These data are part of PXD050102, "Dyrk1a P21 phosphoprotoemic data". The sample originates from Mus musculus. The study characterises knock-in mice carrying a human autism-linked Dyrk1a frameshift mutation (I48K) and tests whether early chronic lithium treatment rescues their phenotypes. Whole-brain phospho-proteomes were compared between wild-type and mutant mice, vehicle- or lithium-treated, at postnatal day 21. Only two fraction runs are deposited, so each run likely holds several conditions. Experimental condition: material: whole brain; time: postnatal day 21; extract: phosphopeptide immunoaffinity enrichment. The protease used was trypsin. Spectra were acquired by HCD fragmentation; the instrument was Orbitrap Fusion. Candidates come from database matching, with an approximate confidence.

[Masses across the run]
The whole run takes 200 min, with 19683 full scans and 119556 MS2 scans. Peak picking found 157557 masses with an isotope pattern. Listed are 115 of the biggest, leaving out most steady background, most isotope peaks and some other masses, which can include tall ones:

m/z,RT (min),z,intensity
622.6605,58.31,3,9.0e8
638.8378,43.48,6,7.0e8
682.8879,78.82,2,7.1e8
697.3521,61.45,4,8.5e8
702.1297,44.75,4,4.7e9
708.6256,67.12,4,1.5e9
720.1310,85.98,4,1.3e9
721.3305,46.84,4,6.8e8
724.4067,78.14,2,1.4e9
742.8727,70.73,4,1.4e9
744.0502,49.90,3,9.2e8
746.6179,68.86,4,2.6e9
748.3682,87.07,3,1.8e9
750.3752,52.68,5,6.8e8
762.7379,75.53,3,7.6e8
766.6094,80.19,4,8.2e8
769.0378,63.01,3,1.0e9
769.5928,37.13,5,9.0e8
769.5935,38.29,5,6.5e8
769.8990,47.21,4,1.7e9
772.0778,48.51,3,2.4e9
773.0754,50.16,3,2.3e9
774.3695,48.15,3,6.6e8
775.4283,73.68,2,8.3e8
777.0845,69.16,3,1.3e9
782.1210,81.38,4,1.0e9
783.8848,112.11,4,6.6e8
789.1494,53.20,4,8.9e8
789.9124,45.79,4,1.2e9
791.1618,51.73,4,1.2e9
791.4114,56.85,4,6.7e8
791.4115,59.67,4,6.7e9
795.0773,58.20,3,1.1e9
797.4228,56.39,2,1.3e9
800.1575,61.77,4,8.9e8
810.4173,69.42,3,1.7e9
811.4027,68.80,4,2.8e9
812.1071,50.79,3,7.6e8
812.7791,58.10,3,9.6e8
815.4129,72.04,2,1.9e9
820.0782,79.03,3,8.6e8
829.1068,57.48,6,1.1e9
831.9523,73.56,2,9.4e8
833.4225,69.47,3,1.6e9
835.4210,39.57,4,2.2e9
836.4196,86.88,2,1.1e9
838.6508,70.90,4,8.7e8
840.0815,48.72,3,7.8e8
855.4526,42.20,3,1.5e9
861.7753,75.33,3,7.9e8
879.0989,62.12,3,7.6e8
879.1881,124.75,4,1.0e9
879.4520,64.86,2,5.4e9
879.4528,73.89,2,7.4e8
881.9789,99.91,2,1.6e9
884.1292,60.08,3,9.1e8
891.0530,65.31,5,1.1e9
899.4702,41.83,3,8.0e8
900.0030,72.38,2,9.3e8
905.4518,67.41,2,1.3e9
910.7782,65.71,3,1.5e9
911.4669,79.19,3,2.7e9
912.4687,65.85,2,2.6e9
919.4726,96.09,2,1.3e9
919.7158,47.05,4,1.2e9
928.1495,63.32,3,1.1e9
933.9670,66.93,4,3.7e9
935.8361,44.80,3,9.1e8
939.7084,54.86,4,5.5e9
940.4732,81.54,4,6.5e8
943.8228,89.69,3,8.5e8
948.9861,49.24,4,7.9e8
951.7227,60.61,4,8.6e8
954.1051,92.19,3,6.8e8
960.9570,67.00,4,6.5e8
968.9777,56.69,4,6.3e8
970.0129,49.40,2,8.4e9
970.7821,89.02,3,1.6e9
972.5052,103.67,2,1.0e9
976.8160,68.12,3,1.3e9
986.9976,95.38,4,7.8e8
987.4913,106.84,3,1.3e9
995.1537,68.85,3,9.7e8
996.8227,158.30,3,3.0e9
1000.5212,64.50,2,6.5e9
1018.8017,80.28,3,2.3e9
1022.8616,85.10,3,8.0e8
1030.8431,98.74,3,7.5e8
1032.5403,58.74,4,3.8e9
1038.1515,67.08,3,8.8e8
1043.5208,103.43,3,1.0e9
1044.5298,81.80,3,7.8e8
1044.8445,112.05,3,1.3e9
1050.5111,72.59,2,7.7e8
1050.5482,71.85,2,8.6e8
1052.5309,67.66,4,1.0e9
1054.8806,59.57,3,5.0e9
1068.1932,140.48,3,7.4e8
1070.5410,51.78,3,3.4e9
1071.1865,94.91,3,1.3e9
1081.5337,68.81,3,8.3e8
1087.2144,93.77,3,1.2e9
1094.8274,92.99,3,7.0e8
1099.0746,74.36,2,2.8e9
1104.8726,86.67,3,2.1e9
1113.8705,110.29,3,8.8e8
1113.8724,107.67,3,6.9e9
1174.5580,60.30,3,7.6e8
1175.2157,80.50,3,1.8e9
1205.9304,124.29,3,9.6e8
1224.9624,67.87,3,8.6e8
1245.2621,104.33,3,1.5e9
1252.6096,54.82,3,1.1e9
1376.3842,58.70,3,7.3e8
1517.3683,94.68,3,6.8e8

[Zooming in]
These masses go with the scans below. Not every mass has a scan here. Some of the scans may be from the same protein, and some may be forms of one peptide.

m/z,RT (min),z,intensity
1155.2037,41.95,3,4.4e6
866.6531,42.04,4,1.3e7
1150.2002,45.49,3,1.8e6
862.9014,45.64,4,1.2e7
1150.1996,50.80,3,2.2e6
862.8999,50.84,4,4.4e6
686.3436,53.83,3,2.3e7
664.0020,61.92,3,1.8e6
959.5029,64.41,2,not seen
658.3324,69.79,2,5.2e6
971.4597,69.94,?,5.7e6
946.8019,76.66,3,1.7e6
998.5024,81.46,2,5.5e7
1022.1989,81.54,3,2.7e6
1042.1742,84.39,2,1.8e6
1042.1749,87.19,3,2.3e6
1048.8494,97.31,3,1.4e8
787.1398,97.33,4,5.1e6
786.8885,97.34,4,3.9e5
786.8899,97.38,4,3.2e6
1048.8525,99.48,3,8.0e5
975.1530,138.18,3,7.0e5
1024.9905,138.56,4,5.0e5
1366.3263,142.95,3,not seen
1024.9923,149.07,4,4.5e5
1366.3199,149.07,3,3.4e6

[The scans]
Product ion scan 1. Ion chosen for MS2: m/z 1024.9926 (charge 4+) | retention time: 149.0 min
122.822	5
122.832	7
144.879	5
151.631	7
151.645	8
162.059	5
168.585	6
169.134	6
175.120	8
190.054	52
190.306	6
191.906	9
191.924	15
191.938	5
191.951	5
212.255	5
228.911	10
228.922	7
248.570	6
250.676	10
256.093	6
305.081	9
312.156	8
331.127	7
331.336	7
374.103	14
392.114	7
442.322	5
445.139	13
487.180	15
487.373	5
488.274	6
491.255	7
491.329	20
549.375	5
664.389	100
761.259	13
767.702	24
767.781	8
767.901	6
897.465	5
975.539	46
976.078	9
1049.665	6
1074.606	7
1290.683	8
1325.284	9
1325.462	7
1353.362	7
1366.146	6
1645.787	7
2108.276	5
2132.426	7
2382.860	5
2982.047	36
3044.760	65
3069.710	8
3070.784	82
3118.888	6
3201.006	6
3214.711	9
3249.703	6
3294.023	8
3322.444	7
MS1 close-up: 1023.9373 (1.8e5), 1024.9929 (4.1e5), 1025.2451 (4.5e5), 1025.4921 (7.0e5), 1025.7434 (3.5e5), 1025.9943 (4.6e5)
Peak assignments: 175.120 = y1, 664.389 = y6, 975.539 = y9, 488.274 = y9++, 1074.606 = y10, 1290.683 = y12, 190.054 = b1, 305.081 = b2, 392.114 = b3, 374.103 = b3-H2O, 445.139 = b4-H2O, 162.059 = a1, 312.156 = internal-DVP, 331.127 = internal-SQD
Leading candidate: (+42.01)-M(+15.99)DSASQDINLNS(+79.97)PNK(+304.21)GVLSDFMTDVPVDPGVVHR (speculative); else (+42.01)-M(+15.99)DSASQDINLNSPNK(+304.21)GVLS(+79.97)DFMTDVPVDPGVVHR (speculative); else (+42.01)-M(+15.99)DSAS(+79.97)QDINLNSPNK(+304.21)GVLSDFMTDVPVDPGVVHR (speculative); else (+42.01)-M(+15.99)DS(+79.97)ASQDINLNSPNK(+304.21)GVLSDFMTDVPVDPGVVHR (speculative)
Too few site-determining ions to place the modification firmly.

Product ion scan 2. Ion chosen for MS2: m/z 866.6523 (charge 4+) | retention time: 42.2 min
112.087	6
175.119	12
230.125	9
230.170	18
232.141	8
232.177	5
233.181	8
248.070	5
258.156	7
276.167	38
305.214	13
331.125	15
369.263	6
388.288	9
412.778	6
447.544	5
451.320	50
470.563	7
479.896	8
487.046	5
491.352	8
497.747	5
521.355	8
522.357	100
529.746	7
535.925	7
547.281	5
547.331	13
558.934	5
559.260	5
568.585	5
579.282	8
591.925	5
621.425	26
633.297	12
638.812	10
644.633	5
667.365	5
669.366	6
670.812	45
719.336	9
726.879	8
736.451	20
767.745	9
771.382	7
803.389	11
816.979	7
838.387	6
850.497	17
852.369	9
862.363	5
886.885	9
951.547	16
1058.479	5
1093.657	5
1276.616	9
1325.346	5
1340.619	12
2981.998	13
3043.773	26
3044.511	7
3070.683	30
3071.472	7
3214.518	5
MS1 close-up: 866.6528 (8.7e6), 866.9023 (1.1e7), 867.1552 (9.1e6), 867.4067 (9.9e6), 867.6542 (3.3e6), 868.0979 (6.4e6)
Peak assignments: 451.320 = y1, 522.357 = y2, 621.425 = y3, 736.451 = y4, 850.497 = y5, 951.547 = y6, 1058.479 = b6, 529.746 = b6++, 579.282 = b7++, 852.369 = b13++, 568.585 = b13+++, 1340.619 = b10-H3PO4, 670.812 = b10-H3PO4++, 719.336 = b11-H3PO4++, 803.389 = b13-H3PO4++, 886.885 = b14-H2O++, 248.070 = internal-SC(+57.02), 331.125 = internal-TND, 305.214 = tag ion
Leading candidate: (+304.21)-GM(+15.99)HM(+15.99)HQVGGS(+79.97)PPASSTSSC(+57.02)SLTNDVAK(+304.21) (good)

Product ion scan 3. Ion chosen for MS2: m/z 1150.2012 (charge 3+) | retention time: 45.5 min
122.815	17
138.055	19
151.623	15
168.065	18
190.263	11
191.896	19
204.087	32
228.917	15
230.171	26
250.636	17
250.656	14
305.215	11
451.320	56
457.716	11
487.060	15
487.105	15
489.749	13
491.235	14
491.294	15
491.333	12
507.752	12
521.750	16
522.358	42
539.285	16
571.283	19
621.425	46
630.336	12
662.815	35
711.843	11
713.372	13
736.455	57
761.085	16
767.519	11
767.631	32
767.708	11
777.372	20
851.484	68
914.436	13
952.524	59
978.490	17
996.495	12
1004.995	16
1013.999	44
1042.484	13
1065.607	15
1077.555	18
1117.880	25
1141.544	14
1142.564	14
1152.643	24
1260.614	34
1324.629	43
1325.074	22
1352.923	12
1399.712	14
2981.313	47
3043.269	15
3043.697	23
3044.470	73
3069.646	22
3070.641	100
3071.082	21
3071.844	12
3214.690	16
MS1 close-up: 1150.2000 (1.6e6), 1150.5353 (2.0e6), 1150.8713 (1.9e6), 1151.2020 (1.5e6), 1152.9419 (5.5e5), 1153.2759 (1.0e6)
Against scan 2, this peptide measures about 15.00 Da lighter. Shared peaks include that scan's y1, y2, y3 and y4.
Peak assignments: 451.320 = y1, 522.358 = y2, 621.425 = y3, 736.455 = y4, 851.484 = y5, 952.524 = y6, 1065.607 = y7, 1152.643 = y8, 1399.712 = y10, 1013.999 = y17++, 630.336 = b3, 777.372 = b4, 914.436 = b5, 457.716 = b5++, 1042.484 = b6, 521.750 = b6++, 1141.544 = b7, 571.283 = b7++, 1004.995 = y17-H2O++, 713.372 = b4-CH4SO, 978.490 = b6-CH4SO, 1077.555 = b7-CH4SO, 1324.629 = b10-H3PO4, 662.815 = b10-H3PO4++, 305.215 = tag ion
Leading candidate: (+304.21)-GMHM(+15.99)HQVGGS(+79.97)PPASSTSSC(+57.02)SLTN(+0.98)DVAK(+304.21) (good)

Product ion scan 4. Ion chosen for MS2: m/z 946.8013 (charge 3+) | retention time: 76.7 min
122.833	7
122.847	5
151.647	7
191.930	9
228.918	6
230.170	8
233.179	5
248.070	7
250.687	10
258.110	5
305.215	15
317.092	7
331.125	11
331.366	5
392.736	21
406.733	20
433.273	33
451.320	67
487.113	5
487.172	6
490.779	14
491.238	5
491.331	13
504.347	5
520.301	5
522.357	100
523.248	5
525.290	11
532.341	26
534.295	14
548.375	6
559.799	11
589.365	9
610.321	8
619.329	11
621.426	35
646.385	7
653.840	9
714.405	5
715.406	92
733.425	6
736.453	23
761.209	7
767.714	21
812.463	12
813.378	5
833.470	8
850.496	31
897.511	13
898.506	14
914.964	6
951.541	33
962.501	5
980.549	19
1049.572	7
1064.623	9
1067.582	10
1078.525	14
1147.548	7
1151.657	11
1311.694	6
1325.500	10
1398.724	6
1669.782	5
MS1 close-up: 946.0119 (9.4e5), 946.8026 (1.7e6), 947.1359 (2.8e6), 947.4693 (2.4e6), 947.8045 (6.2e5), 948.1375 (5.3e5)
Relative to scan 2, the neutral mass is about 625.20 Da lighter. The peaks in common include scan 2's y1, y2, y3, y4, y5 and y6. Shifted by that mass: that scan's b6 to 433.273 (b1 here).
Peak assignments: 451.320 = y1, 522.357 = y2, 621.426 = y3, 736.453 = y4, 850.496 = y5, 951.541 = y6, 1064.623 = y7, 1151.657 = y8, 1311.694 = y9, 1398.724 = y10, 433.273 = b1, 532.341 = b2, 589.365 = b3, 646.385 = b4, 813.378 = b5, 1078.525 = b8, 833.470 = y5-NH3, 715.406 = b5-H3PO4, 812.463 = b6-H3PO4, 980.549 = b8-H3PO4, 1067.582 = b9-H3PO4, 1147.548 = b9-H2O, 504.347 = a2, 248.070 = internal-SC(+57.02), 331.125 = internal-TND, 305.215 = tag ion
Leading candidate: (+304.21)-QVGGS(+79.97)PPASSTSSC(+57.02)SLTNDVAK(+304.21) (firm)

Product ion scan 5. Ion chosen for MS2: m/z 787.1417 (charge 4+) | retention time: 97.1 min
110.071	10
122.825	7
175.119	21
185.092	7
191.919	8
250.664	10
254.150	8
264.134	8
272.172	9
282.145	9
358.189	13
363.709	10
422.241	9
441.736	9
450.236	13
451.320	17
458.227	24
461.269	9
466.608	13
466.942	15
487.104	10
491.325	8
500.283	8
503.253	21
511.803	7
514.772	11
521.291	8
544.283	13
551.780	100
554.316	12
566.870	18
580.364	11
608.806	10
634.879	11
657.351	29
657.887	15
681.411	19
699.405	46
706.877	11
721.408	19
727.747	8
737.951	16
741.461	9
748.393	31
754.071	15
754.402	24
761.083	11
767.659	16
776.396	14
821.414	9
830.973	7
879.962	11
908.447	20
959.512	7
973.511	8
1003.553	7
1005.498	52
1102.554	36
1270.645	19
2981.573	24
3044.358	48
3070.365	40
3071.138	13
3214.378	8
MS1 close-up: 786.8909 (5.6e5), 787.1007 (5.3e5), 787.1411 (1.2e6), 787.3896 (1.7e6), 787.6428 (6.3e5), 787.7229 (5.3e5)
Peak assignments: 175.119 = y1, 821.414 = y6, 908.447 = y7, 1005.498 = y8, 503.253 = y8++, 1102.554 = y9, 551.780 = y9++, 1270.645 = y11, 776.396 = y14++, 706.877 = b7++, 657.351 = b4-H3PO4, 754.402 = b5-H3PO4, 657.887 = b7-H3PO4++, 748.393 = b8-H3PO4++, 264.134 = internal-PPS-H2O, 282.145 = internal-PPS, 450.236 = internal-PPSPA
Leading candidate: (+304.21)-GPES(+79.97)PQK(+304.21)T(+79.97)PPSPAPPSFEEQLR at M+1 (good)

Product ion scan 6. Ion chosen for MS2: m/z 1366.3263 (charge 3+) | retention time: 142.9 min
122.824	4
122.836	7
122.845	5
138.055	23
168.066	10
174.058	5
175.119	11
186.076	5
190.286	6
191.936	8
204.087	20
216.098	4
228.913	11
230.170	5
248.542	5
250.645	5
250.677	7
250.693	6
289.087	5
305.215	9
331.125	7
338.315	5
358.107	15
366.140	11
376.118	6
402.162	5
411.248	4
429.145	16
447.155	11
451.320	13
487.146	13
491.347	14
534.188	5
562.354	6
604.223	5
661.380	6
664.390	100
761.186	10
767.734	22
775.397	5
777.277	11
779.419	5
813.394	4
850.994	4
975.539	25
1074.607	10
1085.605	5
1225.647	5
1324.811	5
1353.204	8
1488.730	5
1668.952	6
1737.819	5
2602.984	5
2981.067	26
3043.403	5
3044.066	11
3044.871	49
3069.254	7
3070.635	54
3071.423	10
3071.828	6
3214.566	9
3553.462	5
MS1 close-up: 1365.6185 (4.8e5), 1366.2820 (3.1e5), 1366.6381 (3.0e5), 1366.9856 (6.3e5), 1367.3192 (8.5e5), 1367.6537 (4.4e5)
Peak assignments: 175.119 = y1, 411.248 = y3, 664.390 = y6, 779.419 = y7, 975.539 = y9, 1074.607 = y10, 174.058 = b1, 289.087 = b2, 376.118 = b3, 447.155 = b4, 534.188 = b5, 777.277 = b7, 358.107 = b3-H2O, 429.145 = b4-H2O, 331.125 = internal-SQD, 402.162 = internal-ASQD, 305.215 = tag ion
Leading candidate: (+42.01)-MDSASQDINLNS(+79.97)PNK(+304.21)GVLSDFM(+15.99)TDVPVDPGVVHR (tentative); else (+42.01)-MDSASQDINLNSPNK(+304.21)GVLS(+79.97)DFM(+15.99)TDVPVDPGVVHR (speculative); else (+42.01)-MDSASQDINLNSPNK(+304.21)GVLSDFM(+15.99)T(+79.97)DVPVDPGVVHR (speculative)
Too few site-determining ions to place the modification firmly.

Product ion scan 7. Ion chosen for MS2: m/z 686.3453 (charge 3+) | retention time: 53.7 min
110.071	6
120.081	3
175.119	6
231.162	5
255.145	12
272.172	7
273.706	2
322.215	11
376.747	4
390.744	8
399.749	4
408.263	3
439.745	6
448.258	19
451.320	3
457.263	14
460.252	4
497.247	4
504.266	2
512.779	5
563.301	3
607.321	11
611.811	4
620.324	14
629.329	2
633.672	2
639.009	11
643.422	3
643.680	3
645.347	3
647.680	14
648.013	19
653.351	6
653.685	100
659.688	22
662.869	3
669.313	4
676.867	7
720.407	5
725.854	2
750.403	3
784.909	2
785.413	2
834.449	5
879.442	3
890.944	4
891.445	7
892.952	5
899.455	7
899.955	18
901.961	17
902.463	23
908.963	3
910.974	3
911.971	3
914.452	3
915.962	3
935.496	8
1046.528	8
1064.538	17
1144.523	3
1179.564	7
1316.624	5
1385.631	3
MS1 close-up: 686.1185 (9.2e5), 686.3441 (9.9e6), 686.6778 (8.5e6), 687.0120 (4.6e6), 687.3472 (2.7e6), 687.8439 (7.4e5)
Peak assignments: 175.119 = y1, 272.172 = y2, 460.252 = y4, 607.321 = y5, 720.407 = y6, 834.449 = y7, 935.496 = y8, 1064.538 = y9, 1179.564 = y10, 1316.624 = y11, 231.162 = b1++, 497.247 = b5++, 669.313 = b8++, 725.854 = b9++, 255.145 = y2-NH3, 1046.528 = y9-H2O, 643.422 = b3-H3PO4, 322.215 = b3-H3PO4++, 390.744 = b4-H3PO4++, 448.258 = b5-H3PO4++, 512.779 = b6-H3PO4++, 563.301 = b7-H3PO4++, 620.324 = b8-H3PO4++, 676.867 = b9-H3PO4++, 750.403 = b10-H3PO4++, 653.685 = precursor-H3PO4+++, 110.071 = Imm-H, 120.081 = Imm-F
Leading candidate: (+304.21)-RLS(+79.97)HDETNIFSTPR (firm)

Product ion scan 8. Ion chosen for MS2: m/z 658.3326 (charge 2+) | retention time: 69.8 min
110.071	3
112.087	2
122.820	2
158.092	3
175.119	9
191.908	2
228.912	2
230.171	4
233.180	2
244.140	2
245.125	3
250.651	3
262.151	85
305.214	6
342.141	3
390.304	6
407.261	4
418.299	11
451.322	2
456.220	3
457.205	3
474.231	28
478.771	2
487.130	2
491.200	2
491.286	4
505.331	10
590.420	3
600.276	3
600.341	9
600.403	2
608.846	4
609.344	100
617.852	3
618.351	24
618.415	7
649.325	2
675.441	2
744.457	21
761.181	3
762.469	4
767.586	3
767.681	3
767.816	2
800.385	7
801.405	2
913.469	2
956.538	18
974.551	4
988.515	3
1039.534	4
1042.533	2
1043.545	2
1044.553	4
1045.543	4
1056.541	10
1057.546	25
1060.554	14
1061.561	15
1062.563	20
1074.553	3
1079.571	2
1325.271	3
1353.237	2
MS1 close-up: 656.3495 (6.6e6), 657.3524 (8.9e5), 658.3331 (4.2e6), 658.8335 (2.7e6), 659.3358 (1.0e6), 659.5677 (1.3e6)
Peak assignments: 175.119 = y1, 262.151 = y2, 474.231 = y4, 418.299 = b1, 505.331 = b2, 618.415 = b3, 675.441 = b4, 158.092 = y1-NH3, 244.140 = y2-H2O, 245.125 = y2-NH3, 456.220 = y4-H2O, 457.205 = y4-NH3, 600.276 = y6-H3PO4, 800.385 = y8-H3PO4, 600.403 = b3-H2O, 744.457 = b5-H3PO4, 956.538 = b7-H3PO4, 390.304 = a1, 590.420 = a3, 609.344 = precursor-H3PO4++, 649.325 = precursor-H2O++, 112.087 = Imm-R-NH3, 305.214 = tag ion
Leading candidate: (+304.21)-LSLGS(+79.97)PDSR (firm)

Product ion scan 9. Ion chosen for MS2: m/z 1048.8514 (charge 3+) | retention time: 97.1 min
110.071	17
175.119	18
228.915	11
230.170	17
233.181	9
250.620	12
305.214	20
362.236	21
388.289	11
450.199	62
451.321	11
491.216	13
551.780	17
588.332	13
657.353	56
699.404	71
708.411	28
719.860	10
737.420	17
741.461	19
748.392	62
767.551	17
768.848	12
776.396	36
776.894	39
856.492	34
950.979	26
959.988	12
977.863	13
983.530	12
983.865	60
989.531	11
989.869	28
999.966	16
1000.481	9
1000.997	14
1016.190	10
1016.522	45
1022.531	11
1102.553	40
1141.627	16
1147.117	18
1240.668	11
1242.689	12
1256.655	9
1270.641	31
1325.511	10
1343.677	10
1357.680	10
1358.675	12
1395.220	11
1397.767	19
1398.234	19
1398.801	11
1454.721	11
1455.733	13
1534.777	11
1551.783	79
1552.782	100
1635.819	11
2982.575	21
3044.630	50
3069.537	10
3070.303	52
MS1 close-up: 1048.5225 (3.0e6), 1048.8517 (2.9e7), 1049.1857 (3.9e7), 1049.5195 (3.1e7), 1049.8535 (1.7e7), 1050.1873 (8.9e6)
Peak assignments: 175.119 = y1, 1102.553 = y9, 551.780 = y9++, 1270.641 = y11, 1357.680 = y12, 1454.721 = y13, 1551.783 = y14, 776.396 = y14++, 362.236 = b1, 588.332 = b3, 657.353 = b4-H3PO4, 748.392 = b8-H3PO4++, 1016.190 = precursor-H3PO4+++, 305.214 = tag ion, 776.894 = y14++ 13C, 1358.675 = y12 13C, 1455.733 = y13 13C, 1552.782 = y14 13C
Leading candidate: (+304.21)-GPES(+79.97)PQK(+304.21)T(+79.97)PPSPAPPSFEEQLR (good)

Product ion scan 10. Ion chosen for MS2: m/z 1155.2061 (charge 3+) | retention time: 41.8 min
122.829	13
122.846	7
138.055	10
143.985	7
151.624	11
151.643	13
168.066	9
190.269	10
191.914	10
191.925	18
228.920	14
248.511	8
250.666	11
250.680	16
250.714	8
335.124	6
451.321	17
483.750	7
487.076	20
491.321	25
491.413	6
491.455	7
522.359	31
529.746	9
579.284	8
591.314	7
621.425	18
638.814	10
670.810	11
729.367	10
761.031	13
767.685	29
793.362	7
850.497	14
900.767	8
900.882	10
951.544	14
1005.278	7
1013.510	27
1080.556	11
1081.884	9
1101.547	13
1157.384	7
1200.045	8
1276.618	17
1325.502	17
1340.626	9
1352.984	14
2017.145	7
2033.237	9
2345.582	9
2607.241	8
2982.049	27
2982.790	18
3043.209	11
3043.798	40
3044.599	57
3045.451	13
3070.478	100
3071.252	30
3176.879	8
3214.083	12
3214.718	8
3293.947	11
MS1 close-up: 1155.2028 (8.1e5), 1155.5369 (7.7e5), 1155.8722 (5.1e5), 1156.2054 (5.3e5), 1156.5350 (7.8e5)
The same neutral mass as scan 2, at another charge and at about the same time. The peaks in common include that scan's b6++, b7++, y1, y2, y3, y5 and y6.
Peak assignments: 451.321 = y1, 522.359 = y2, 621.425 = y3, 850.497 = y5, 951.544 = y6, 1013.510 = y17++, 793.362 = b4, 529.746 = b6++, 579.284 = b7++, 729.367 = b4-CH4SO, 1340.626 = b10-H3PO4, 670.810 = b10-H3PO4++
Leading candidate: (+304.21)-GM(+15.99)HM(+15.99)HQVGGS(+79.97)PPASSTSSC(+57.02)SLTNDVAK(+304.21) (good)

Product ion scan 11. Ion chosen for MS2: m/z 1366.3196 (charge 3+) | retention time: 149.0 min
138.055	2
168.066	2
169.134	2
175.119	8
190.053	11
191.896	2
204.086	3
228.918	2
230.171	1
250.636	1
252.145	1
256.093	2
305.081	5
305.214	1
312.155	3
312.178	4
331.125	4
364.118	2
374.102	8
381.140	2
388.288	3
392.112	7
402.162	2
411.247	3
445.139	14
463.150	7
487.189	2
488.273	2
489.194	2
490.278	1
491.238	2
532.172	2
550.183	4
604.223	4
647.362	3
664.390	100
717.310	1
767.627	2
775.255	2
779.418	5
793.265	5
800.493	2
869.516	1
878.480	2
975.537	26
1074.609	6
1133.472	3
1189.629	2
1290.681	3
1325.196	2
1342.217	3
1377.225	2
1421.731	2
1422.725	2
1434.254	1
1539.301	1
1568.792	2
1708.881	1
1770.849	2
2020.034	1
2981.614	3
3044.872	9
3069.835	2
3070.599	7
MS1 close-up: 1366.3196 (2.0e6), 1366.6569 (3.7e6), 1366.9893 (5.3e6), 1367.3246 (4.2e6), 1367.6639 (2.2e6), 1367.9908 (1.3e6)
Peak assignments: 175.119 = y1, 312.178 = y2, 411.247 = y3, 664.390 = y6, 779.418 = y7, 878.480 = y8, 975.537 = y9, 488.273 = y9++, 1074.609 = y10, 1189.629 = y11, 1290.681 = y12, 1421.731 = y13, 1568.792 = y14, 1770.849 = y16, 1342.217 = y22++, 190.053 = b1, 305.081 = b2, 392.112 = b3, 463.150 = b4, 550.183 = b5, 793.265 = b7, 1133.472 = b10, 647.362 = y6-NH3, 374.102 = b3-H2O, 445.139 = b4-H2O, 532.172 = b5-H2O, 775.255 = b7-H2O, 364.118 = a3, 312.155 = internal-DVP, 331.125 = internal-SQD, 402.162 = internal-ASQD, 490.278 = internal-PGVVH, 800.493 = internal-PNK(+304.21)GV, 305.214 = tag ion, 1422.725 = y13 13C
Leading candidate: (+42.01)-M(+15.99)DSASQDINLNS(+79.97)PNK(+304.21)GVLSDFMTDVPVDPGVVHR (firm)

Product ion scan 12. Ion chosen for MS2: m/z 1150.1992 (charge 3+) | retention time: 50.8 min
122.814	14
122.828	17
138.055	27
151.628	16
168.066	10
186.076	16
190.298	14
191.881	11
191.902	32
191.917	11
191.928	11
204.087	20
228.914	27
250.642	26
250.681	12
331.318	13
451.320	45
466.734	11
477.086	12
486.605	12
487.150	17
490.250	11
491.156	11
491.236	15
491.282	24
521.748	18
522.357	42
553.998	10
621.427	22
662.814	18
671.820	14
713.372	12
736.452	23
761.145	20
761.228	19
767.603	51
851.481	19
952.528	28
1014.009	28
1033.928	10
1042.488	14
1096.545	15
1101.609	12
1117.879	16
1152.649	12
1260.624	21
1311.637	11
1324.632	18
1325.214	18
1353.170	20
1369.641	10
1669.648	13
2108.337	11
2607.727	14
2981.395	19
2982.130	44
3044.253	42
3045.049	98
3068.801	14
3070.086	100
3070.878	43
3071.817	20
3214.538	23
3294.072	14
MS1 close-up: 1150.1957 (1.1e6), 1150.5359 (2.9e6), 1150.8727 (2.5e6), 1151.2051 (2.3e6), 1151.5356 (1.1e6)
Same precursor as scan 3, but 5 min later. A modification may sit on another residue here, which would move the fragments between the two sites. The peaks in common include scan 3's b6++, y1, y2, y3, y4, y5, y6 and y8.
Peak assignments: 451.320 = y1, 522.357 = y2, 621.427 = y3, 736.452 = y4, 851.481 = y5, 952.528 = y6, 1152.649 = y8, 1042.488 = b6, 521.748 = b6++, 671.820 = b10++, 713.372 = b4-CH4SO, 1324.632 = b10-H2O, 662.814 = b10-H2O++
Leading candidate: (+304.21)-GM(+15.99)HMHQVGGSPPAS(+79.97)STSSC(+57.02)SLTN(+0.98)DVAK(+304.21) (good)

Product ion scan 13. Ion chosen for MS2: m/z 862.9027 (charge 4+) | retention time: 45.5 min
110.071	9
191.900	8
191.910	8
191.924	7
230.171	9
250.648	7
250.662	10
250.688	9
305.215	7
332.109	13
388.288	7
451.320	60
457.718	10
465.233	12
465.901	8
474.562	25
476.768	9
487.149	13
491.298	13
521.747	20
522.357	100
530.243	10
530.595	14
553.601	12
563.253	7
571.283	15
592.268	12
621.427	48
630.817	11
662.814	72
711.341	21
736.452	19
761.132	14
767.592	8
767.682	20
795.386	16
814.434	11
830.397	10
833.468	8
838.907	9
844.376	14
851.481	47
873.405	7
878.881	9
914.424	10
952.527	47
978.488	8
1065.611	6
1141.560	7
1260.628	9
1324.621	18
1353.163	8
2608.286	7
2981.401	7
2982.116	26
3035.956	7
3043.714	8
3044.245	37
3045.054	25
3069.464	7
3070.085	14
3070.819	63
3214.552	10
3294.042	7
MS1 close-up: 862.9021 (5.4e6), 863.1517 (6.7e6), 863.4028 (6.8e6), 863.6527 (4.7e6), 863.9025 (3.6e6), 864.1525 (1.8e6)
Same neutral mass as scan 3, at another charge and at about the same time. A modification may sit on another residue here, which would move the fragments between the two sites. The peaks in common include scan 3's b7++, y1, y2, y3, y4, y5, y6 and y7.
Peak assignments: 451.320 = y1, 522.357 = y2, 621.427 = y3, 736.452 = y4, 851.481 = y5, 952.527 = y6, 476.768 = y6++, 1065.611 = y7, 914.424 = b5, 457.718 = b5++, 521.747 = b6++, 1141.560 = b7, 571.283 = b7++, 844.376 = b13++, 563.253 = b13+++, 592.268 = b14+++, 833.468 = y5-H2O, 978.488 = b6-CH4SO, 1324.621 = b10-H3PO4, 662.814 = b10-H3PO4++, 711.341 = b11-H3PO4++, 795.386 = b13-H3PO4++, 838.907 = b14-H3PO4++, 878.881 = b14-H2O++, 332.109 = internal-TN(+0.98)D, 110.071 = Imm-H, 305.215 = tag ion
Leading candidate: (+304.21)-GM(+15.99)HMHQVGGS(+79.97)PPASSTSSC(+57.02)SLTN(+0.98)DVAK(+304.21) (good)

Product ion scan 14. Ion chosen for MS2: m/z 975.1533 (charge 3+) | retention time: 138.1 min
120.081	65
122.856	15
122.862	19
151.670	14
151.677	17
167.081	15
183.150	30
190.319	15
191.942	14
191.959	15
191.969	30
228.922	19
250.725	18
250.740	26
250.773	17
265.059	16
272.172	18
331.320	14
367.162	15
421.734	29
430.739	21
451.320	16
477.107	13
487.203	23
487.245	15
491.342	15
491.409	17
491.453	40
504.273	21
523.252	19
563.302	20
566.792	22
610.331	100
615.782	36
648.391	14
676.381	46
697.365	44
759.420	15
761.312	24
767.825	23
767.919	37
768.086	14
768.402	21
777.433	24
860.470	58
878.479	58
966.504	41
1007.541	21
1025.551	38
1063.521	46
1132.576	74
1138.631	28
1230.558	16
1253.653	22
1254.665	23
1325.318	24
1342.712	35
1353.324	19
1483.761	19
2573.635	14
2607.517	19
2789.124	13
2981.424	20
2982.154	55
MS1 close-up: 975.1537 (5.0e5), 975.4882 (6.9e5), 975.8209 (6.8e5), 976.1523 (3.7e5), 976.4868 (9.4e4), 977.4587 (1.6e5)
Peak assignments: 272.172 = y2, 610.331 = y6, 697.365 = y7, 768.402 = y8, 966.504 = y10, 1230.558 = y12, 615.782 = y12++, 563.302 = b2, 676.381 = b3, 777.433 = b4, 878.479 = b5, 1025.551 = b6, 1138.631 = b7, 1253.653 = b8, 1483.761 = b10, 1132.576 = y12-H3PO4, 566.792 = y12-H3PO4++, 1342.712 = y14-H3PO4, 759.420 = b4-H2O, 860.470 = b5-H2O, 1007.541 = b6-H2O, 648.391 = a3, 265.059 = internal-PS(+79.97), 120.081 = Imm-F, 1254.665 = b8 13C
Leading candidate: (+304.21)-EEITTFIDETPLPS(+79.97)PTASPGPSPR (firm)

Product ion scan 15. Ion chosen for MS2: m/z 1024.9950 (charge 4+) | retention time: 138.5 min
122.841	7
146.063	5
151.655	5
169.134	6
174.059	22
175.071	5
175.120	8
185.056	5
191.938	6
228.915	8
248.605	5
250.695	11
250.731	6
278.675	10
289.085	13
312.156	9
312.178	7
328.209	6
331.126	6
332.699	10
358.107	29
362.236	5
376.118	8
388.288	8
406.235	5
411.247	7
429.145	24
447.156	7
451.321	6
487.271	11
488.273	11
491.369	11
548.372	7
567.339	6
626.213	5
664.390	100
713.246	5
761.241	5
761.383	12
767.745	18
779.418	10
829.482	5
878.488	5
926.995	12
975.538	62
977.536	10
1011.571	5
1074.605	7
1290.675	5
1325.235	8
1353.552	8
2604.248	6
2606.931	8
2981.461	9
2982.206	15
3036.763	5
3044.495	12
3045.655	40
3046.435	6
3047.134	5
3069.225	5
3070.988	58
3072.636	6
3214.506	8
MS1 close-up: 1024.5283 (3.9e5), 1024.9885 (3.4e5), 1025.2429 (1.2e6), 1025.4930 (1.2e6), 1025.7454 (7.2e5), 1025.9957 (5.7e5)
Same neutral mass as scan 11, in a different charge state, but 10 min earlier. A modification may sit on another residue here, which would move the fragments between the two sites. The peaks in common include that scan's y3, y6, y7, y8, y9, y9++, y10 and y12.
Peak assignments: 175.120 = y1, 312.178 = y2, 411.247 = y3, 567.339 = y5, 664.390 = y6, 332.699 = y6++, 779.418 = y7, 878.488 = y8, 975.538 = y9, 488.273 = y9++, 1074.605 = y10, 1290.675 = y12, 174.059 = b1, 289.085 = b2, 376.118 = b3, 447.156 = b4, 358.107 = b3-H2O, 429.145 = b4-H2O, 146.063 = a1, 312.156 = internal-DVP, 331.126 = internal-SQD
Leading candidate: (+42.01)-MDSASQDINLNS(+79.97)PNK(+304.21)GVLSDFM(+15.99)TDVPVDPGVVHR (fair); else (+42.01)-MDSASQDINLNSPNK(+304.21)GVLS(+79.97)DFM(+15.99)TDVPVDPGVVHR (speculative)
Too few site-determining ions to place the modification firmly.

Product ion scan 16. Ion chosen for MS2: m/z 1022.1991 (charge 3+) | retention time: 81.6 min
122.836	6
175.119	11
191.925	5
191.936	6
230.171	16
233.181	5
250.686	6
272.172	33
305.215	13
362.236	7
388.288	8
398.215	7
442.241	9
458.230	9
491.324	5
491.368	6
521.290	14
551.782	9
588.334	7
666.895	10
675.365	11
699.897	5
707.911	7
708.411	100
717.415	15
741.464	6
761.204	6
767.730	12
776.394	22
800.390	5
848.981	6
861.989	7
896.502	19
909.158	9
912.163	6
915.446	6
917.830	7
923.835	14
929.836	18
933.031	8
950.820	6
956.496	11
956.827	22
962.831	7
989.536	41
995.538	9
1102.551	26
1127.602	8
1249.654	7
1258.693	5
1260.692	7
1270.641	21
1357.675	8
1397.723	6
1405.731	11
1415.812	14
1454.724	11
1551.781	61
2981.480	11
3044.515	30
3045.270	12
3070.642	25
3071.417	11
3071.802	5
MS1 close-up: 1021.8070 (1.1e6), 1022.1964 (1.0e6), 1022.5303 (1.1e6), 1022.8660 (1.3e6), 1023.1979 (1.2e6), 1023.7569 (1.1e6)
Relative to scan 9, this peptide measures about 79.96 Da lighter. Recurring here: scan 9's y1, y9, y9++, y11, y12, y13, y14 and y14++.
Peak assignments: 175.119 = y1, 1102.551 = y9, 551.782 = y9++, 1270.641 = y11, 1357.675 = y12, 1454.724 = y13, 1551.781 = y14, 776.394 = y14++, 362.236 = b1, 588.334 = b3, 675.365 = b4, 666.895 = b7++, 1415.812 = b8-H3PO4, 708.411 = b8-H3PO4++, 848.981 = b11-H3PO4++, 933.031 = b13-H3PO4++, 989.536 = precursor-H3PO4+++, 305.215 = tag ion
Leading candidate: (+304.21)-GPESPQK(+304.21)T(+79.97)PPSPAPPSFEEQLR (good)

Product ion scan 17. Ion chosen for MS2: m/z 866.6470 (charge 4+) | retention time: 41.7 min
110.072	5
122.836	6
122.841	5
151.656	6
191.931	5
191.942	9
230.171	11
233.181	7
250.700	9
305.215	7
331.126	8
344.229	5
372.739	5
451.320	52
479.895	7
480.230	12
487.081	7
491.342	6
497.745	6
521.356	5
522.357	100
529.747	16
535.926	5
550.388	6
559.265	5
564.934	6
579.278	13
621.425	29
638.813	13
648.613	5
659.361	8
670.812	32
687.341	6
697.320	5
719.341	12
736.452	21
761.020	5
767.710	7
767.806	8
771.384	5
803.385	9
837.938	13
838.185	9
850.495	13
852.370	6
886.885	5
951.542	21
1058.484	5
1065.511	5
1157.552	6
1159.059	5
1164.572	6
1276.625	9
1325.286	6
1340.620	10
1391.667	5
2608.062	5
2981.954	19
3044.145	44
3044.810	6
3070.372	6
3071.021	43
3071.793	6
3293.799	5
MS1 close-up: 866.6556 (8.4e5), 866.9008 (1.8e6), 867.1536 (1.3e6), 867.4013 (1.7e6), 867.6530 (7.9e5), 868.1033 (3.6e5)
The same precursor as scan 2. Shared peaks include that scan's b7++, b13++, y1, y2, y3, y4, y5 and y6.
Peak assignments: 451.320 = y1, 522.357 = y2, 621.425 = y3, 736.452 = y4, 850.495 = y5, 951.542 = y6, 1058.484 = b6, 529.747 = b6++, 1157.552 = b7, 579.278 = b7++, 852.370 = b13++, 1340.620 = b10-H3PO4, 670.812 = b10-H3PO4++, 719.341 = b11-H3PO4++, 803.385 = b13-H3PO4++, 886.885 = b14-H2O++, 331.126 = internal-TND, 110.072 = Imm-H, 305.215 = tag ion
Leading candidate: (+304.21)-GM(+15.99)HM(+15.99)HQVGGS(+79.97)PPASSTSSC(+57.02)SLTNDVAK(+304.21) (good)

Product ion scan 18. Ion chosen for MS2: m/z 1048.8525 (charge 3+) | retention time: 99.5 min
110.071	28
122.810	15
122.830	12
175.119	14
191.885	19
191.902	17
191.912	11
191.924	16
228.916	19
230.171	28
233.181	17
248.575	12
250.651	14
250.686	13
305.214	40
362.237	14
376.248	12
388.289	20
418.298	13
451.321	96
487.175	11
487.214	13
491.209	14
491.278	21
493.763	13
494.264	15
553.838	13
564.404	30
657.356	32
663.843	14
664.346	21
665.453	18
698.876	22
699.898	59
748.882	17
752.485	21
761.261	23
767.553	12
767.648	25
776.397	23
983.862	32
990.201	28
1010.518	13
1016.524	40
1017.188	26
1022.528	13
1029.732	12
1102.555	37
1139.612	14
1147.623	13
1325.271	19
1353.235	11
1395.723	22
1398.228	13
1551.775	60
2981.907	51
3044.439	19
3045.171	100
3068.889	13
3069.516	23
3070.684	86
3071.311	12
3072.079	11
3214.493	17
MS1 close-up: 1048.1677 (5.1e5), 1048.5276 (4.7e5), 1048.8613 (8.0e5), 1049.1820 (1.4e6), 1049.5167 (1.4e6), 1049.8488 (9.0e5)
Same precursor as scan 9, but 2 min later. The peaks in common include that scan's b1, y1, y9, y14 and y14++.
Peak assignments: 175.119 = y1, 1102.555 = y9, 1551.775 = y14, 776.397 = y14++, 362.237 = b1, 657.356 = b4-H3PO4, 1395.723 = b7-NH3, 305.214 = tag ion
Leading candidate: (+304.21)-GPES(+79.97)PQK(+304.21)T(+79.97)PPSPAPPSFEEQLR (tentative)

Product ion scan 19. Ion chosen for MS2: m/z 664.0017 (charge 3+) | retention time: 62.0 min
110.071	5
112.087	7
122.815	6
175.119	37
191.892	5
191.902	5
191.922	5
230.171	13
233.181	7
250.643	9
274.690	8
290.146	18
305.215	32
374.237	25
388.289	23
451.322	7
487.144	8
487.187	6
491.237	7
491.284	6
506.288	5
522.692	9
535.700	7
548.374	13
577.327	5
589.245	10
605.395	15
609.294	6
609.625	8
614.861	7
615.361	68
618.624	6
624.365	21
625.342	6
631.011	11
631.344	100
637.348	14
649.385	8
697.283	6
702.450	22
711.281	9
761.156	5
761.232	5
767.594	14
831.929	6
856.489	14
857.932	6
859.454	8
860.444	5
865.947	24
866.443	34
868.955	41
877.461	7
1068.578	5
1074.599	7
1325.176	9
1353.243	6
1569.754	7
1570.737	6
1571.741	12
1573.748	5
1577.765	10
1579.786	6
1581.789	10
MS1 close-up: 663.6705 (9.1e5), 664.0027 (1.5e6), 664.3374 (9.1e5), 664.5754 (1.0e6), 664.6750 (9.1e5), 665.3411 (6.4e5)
Peak assignments: 175.119 = y1, 290.146 = y2, 1571.741 = y10, 506.288 = b2, 577.327 = b3, 859.454 = b10-H3PO4++, 631.344 = precursor-H3PO4+++, 112.087 = Imm-R-NH3, 305.215 = tag ion
Leading candidate: (+304.21)-NSAT(+79.97)FK(+304.21)SFEDR (speculative); else (+304.21)-NSATFK(+304.21)S(+79.97)FEDR (speculative)
Too few site-determining ions to place the modification firmly.

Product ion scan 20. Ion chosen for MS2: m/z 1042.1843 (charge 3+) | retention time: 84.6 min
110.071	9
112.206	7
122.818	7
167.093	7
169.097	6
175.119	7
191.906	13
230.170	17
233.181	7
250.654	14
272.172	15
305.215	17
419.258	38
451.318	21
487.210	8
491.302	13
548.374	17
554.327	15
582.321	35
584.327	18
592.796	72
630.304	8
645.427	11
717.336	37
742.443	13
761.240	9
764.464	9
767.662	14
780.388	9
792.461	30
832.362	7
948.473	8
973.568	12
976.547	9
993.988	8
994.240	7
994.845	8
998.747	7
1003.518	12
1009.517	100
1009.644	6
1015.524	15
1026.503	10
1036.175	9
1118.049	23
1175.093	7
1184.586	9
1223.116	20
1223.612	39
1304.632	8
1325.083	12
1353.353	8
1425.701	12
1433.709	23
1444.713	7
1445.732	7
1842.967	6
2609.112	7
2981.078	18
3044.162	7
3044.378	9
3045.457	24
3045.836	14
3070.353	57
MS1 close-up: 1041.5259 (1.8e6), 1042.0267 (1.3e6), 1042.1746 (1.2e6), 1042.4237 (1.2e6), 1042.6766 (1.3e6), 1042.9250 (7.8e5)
Peak assignments: 175.119 = y1, 272.172 = y2, 630.304 = y5, 717.336 = y6, 832.362 = y7, 1184.586 = y10, 592.796 = y10++, 419.258 = b1, 582.321 = b2, 792.461 = b4, 976.547 = b6, 1118.049 = y22-H3PO4++, 1223.116 = y24-H3PO4++, 1842.967 = b16-H3PO4, 554.327 = a2, 764.464 = a4, 1009.517 = precursor-H3PO4+++, 1036.175 = precursor-H2O+++, 169.097 = internal-PA, 305.215 = tag ion, 1223.612 = y24-H3PO4++ 13C
Leading candidate: (+304.21)-NYPLPSPAATEGGSLT(+79.97)PVRDSPC(+57.02)TPR (tentative); else (+304.21)-NYPLPSPAATEGGS(+79.97)LTPVRDSPC(+57.02)TPR (speculative); else (+304.21)-NYPLPSPAAT(+79.97)EGGSLTPVRDSPC(+57.02)TPR (speculative); else (+304.21)-NYPLPS(+79.97)PAATEGGSLTPVRDSPC(+57.02)TPR (speculative)
Too few site-determining ions to place the modification firmly.

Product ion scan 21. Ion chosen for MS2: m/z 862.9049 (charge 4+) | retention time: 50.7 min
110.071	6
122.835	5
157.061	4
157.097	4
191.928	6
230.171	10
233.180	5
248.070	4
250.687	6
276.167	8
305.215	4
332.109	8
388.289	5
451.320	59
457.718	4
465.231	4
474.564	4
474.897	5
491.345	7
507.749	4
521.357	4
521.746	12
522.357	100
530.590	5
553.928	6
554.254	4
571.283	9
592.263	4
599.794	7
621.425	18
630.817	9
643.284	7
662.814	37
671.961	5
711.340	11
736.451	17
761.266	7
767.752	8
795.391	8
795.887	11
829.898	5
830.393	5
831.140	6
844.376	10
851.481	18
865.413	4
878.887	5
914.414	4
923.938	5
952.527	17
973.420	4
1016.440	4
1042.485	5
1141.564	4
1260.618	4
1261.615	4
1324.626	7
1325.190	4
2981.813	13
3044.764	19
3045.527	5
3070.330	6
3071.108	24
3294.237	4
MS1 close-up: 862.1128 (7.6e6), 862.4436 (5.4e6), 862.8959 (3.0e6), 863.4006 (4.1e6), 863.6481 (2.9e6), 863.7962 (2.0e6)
Same neutral mass as scan 3, in a different charge state, but 5 min later. A modification may sit on another residue here, which would move the fragments between the two sites. The peaks in common include scan 3's b7, b7++, y1, y2, y3, y4, y5 and y6.
Peak assignments: 451.320 = y1, 522.357 = y2, 621.425 = y3, 736.451 = y4, 851.481 = y5, 952.527 = y6, 457.718 = b5++, 1042.485 = b6, 521.746 = b6++, 1141.564 = b7, 571.283 = b7++, 599.794 = b8++, 844.376 = b13++, 592.263 = b14+++, 3070.330 = y26-NH3, 1324.626 = b10-H3PO4, 662.814 = b10-H3PO4++, 711.340 = b11-H3PO4++, 795.391 = b13-H3PO4++, 878.887 = b14-H2O++, 973.420 = b16-NH3++, 1016.440 = b17-H2O++, 157.097 = internal-VG, 248.070 = internal-SC(+57.02), 332.109 = internal-TN(+0.98)D, 110.071 = Imm-H, 305.215 = tag ion, 795.887 = b13-H3PO4++ 13C
Leading candidate: (+304.21)-GM(+15.99)HMHQVGGS(+79.97)PPASSTSSC(+57.02)SLTN(+0.98)DVAK(+304.21) (good)

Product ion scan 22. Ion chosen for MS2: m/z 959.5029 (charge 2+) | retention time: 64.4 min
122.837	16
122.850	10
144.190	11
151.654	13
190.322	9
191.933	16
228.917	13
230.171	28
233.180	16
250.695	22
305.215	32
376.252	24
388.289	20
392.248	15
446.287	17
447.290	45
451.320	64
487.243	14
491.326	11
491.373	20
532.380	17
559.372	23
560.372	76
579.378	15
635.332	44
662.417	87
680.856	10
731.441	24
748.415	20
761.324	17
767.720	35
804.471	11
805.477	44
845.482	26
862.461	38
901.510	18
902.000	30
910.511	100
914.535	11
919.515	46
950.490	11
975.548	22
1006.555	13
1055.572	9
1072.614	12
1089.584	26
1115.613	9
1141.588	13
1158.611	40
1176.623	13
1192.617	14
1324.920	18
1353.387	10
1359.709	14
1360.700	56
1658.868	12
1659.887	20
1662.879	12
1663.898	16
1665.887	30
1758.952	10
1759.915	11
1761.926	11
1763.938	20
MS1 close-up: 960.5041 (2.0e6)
Peak assignments: 451.320 = y1, 662.417 = y3, 392.248 = b1, 635.332 = b3, 748.415 = b4, 862.461 = b5, 975.548 = b6, 1089.584 = b7, 731.441 = y4-H3PO4, 845.482 = y5-H3PO4, 1072.614 = y7-H3PO4, 1158.611 = b8-H3PO4, 910.511 = precursor-H3PO4++, 950.490 = precursor-H2O++, 305.215 = tag ion
Leading candidate: (+304.21)-SQDINLNS(+79.97)PNK(+304.21) (firm)

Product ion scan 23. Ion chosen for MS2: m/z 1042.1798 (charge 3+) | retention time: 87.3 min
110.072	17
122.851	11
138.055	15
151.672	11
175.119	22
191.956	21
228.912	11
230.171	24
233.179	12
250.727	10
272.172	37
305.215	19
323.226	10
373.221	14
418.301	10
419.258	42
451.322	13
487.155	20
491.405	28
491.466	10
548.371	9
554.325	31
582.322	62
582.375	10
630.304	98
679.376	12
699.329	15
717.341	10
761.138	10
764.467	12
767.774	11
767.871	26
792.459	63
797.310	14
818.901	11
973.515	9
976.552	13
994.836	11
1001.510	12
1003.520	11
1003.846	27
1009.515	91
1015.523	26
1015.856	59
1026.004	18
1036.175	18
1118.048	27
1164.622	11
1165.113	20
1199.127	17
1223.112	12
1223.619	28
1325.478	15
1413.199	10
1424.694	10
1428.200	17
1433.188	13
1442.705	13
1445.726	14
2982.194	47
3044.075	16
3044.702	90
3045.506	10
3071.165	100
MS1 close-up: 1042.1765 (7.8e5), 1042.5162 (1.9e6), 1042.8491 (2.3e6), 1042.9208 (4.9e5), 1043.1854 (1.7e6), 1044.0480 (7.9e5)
Peak assignments: 175.119 = y1, 272.172 = y2, 373.221 = y3, 630.304 = y5, 797.310 = y6, 419.258 = b1, 582.322 = b2, 679.376 = b3, 792.459 = b4, 976.552 = b6, 1164.622 = b20++, 699.329 = y6-H3PO4, 1026.004 = y20-H3PO4++, 1118.048 = y22-H3PO4++, 1223.112 = y24-H3PO4++, 1199.127 = b21-H3PO4++, 554.325 = a2, 764.467 = a4, 1009.515 = precursor-H3PO4+++, 1036.175 = precursor-H2O+++, 305.215 = tag ion, 1165.113 = b20++ 13C, 1223.619 = y24-H3PO4++ 13C
Leading candidate: (+304.21)-NYPLPSPAATEGGSLTPVRDS(+79.97)PC(+57.02)TPR (fair)

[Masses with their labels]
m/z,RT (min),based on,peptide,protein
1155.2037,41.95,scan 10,(+304.21)-GM(+15.99)HM(+15.99)HQVGGS(+79.97)PPASSTSSC(+57.02)SLTNDVAK(+304.21),Rptor
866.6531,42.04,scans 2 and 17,(+304.21)-GM(+15.99)HM(+15.99)HQVGGS(+79.97)PPASSTSSC(+57.02)SLTNDVAK(+304.21),Rptor
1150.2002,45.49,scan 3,(+304.21)-GMHM(+15.99)HQVGGS(+79.97)PPASSTSSC(+57.02)SLTN(+0.98)DVAK(+304.21),Rptor
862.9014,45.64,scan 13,(+304.21)-GM(+15.99)HMHQVGGS(+79.97)PPASSTSSC(+57.02)SLTN(+0.98)DVAK(+304.21),Rptor
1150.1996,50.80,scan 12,(+304.21)-GM(+15.99)HMHQVGGSPPAS(+79.97)STSSC(+57.02)SLTN(+0.98)DVAK(+304.21),Rptor
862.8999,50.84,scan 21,(+304.21)-GM(+15.99)HMHQVGGS(+79.97)PPASSTSSC(+57.02)SLTN(+0.98)DVAK(+304.21),Rptor
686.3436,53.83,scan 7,(+304.21)-RLS(+79.97)HDETNIFSTPR,Gpr162
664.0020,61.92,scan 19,(+304.21)-NSAT(+79.97)FK(+304.21)SFEDR (only a guess),"Tpd52l2, if the peptide is right"
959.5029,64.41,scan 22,(+304.21)-SQDINLNS(+79.97)PNK(+304.21),Tpd52l2
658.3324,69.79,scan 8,(+304.21)-LSLGS(+79.97)PDSR,Gpr162
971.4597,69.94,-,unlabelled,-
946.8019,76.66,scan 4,(+304.21)-QVGGS(+79.97)PPASSTSSC(+57.02)SLTNDVAK(+304.21),Rptor
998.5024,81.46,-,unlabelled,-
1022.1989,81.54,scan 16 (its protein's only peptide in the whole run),(+304.21)-GPESPQK(+304.21)T(+79.97)PPSPAPPSFEEQLR,Ankrd13d (rests on one peptide)
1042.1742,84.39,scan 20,(+304.21)-NYPLPSPAATEGGSLT(+79.97)PVRDSPC(+57.02)TPR (site uncertain),Rptor
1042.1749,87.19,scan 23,(+304.21)-NYPLPSPAATEGGSLTPVRDS(+79.97)PC(+57.02)TPR (uncertain),"Rptor, if the peptide is right"
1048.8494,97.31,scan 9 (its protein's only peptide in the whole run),(+304.21)-GPES(+79.97)PQK(+304.21)T(+79.97)PPSPAPPSFEEQLR,Ankrd13d (rests on one peptide)
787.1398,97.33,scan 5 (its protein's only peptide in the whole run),(+304.21)-GPES(+79.97)PQK(+304.21)T(+79.97)PPSPAPPSFEEQLR at M+1,Ankrd13d (rests on one peptide)
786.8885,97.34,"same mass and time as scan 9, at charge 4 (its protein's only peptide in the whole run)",(+304.21)-GPES(+79.97)PQK(+304.21)T(+79.97)PPSPAPPSFEEQLR,Ankrd13d (rests on one peptide)
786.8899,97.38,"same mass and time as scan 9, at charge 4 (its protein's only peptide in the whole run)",(+304.21)-GPES(+79.97)PQK(+304.21)T(+79.97)PPSPAPPSFEEQLR,Ankrd13d (rests on one peptide)
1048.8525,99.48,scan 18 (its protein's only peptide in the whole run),(+304.21)-GPES(+79.97)PQK(+304.21)T(+79.97)PPSPAPPSFEEQLR (uncertain),"Ankrd13d, if the peptide is right (rests on one peptide)"
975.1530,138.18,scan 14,(+304.21)-EEITTFIDETPLPS(+79.97)PTASPGPSPR,Gpr162
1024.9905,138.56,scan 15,(+42.01)-MDSASQDINLNS(+79.97)PNK(+304.21)GVLSDFM(+15.99)TDVPVDPGVVHR (site uncertain),Tpd52l2
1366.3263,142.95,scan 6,(+42.01)-MDSASQDINLNS(+79.97)PNK(+304.21)GVLSDFM(+15.99)TDVPVDPGVVHR (site uncertain),Tpd52l2
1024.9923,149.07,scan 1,(+42.01)-M(+15.99)DSASQDINLNS(+79.97)PNK(+304.21)GVLSDFMTDVPVDPGVVHR (only a guess),"Tpd52l2, if the peptide is right"
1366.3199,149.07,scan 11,(+42.01)-M(+15.99)DSASQDINLNS(+79.97)PNK(+304.21)GVLSDFMTDVPVDPGVVHR,Tpd52l2

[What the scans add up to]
- Scans 2, 3, 4, 10, 12, 13, 17, 20 and 21: 3 peptides of Regulatory-associated protein of mTOR (Rptor, Q8K4Q0). These scans cover residues 691-716 and 868-894 of its 1335 residues. Scan 23 may belong here too.
- Scans 6, 11, 15 and 22: 2 peptides of Tumor protein D54 (Tpd52l2, Q9CYZ2). These scans cover residues 1-34 of its 220 residues. Scans 1 and 19 may belong here too.
- Scans 7, 8 and 14: 3 peptides of Probable G-protein coupled receptor 162 (Gpr162, Q3UN16). These scans cover residues 411-424, 503-526 and 538-546 of its 588 residues.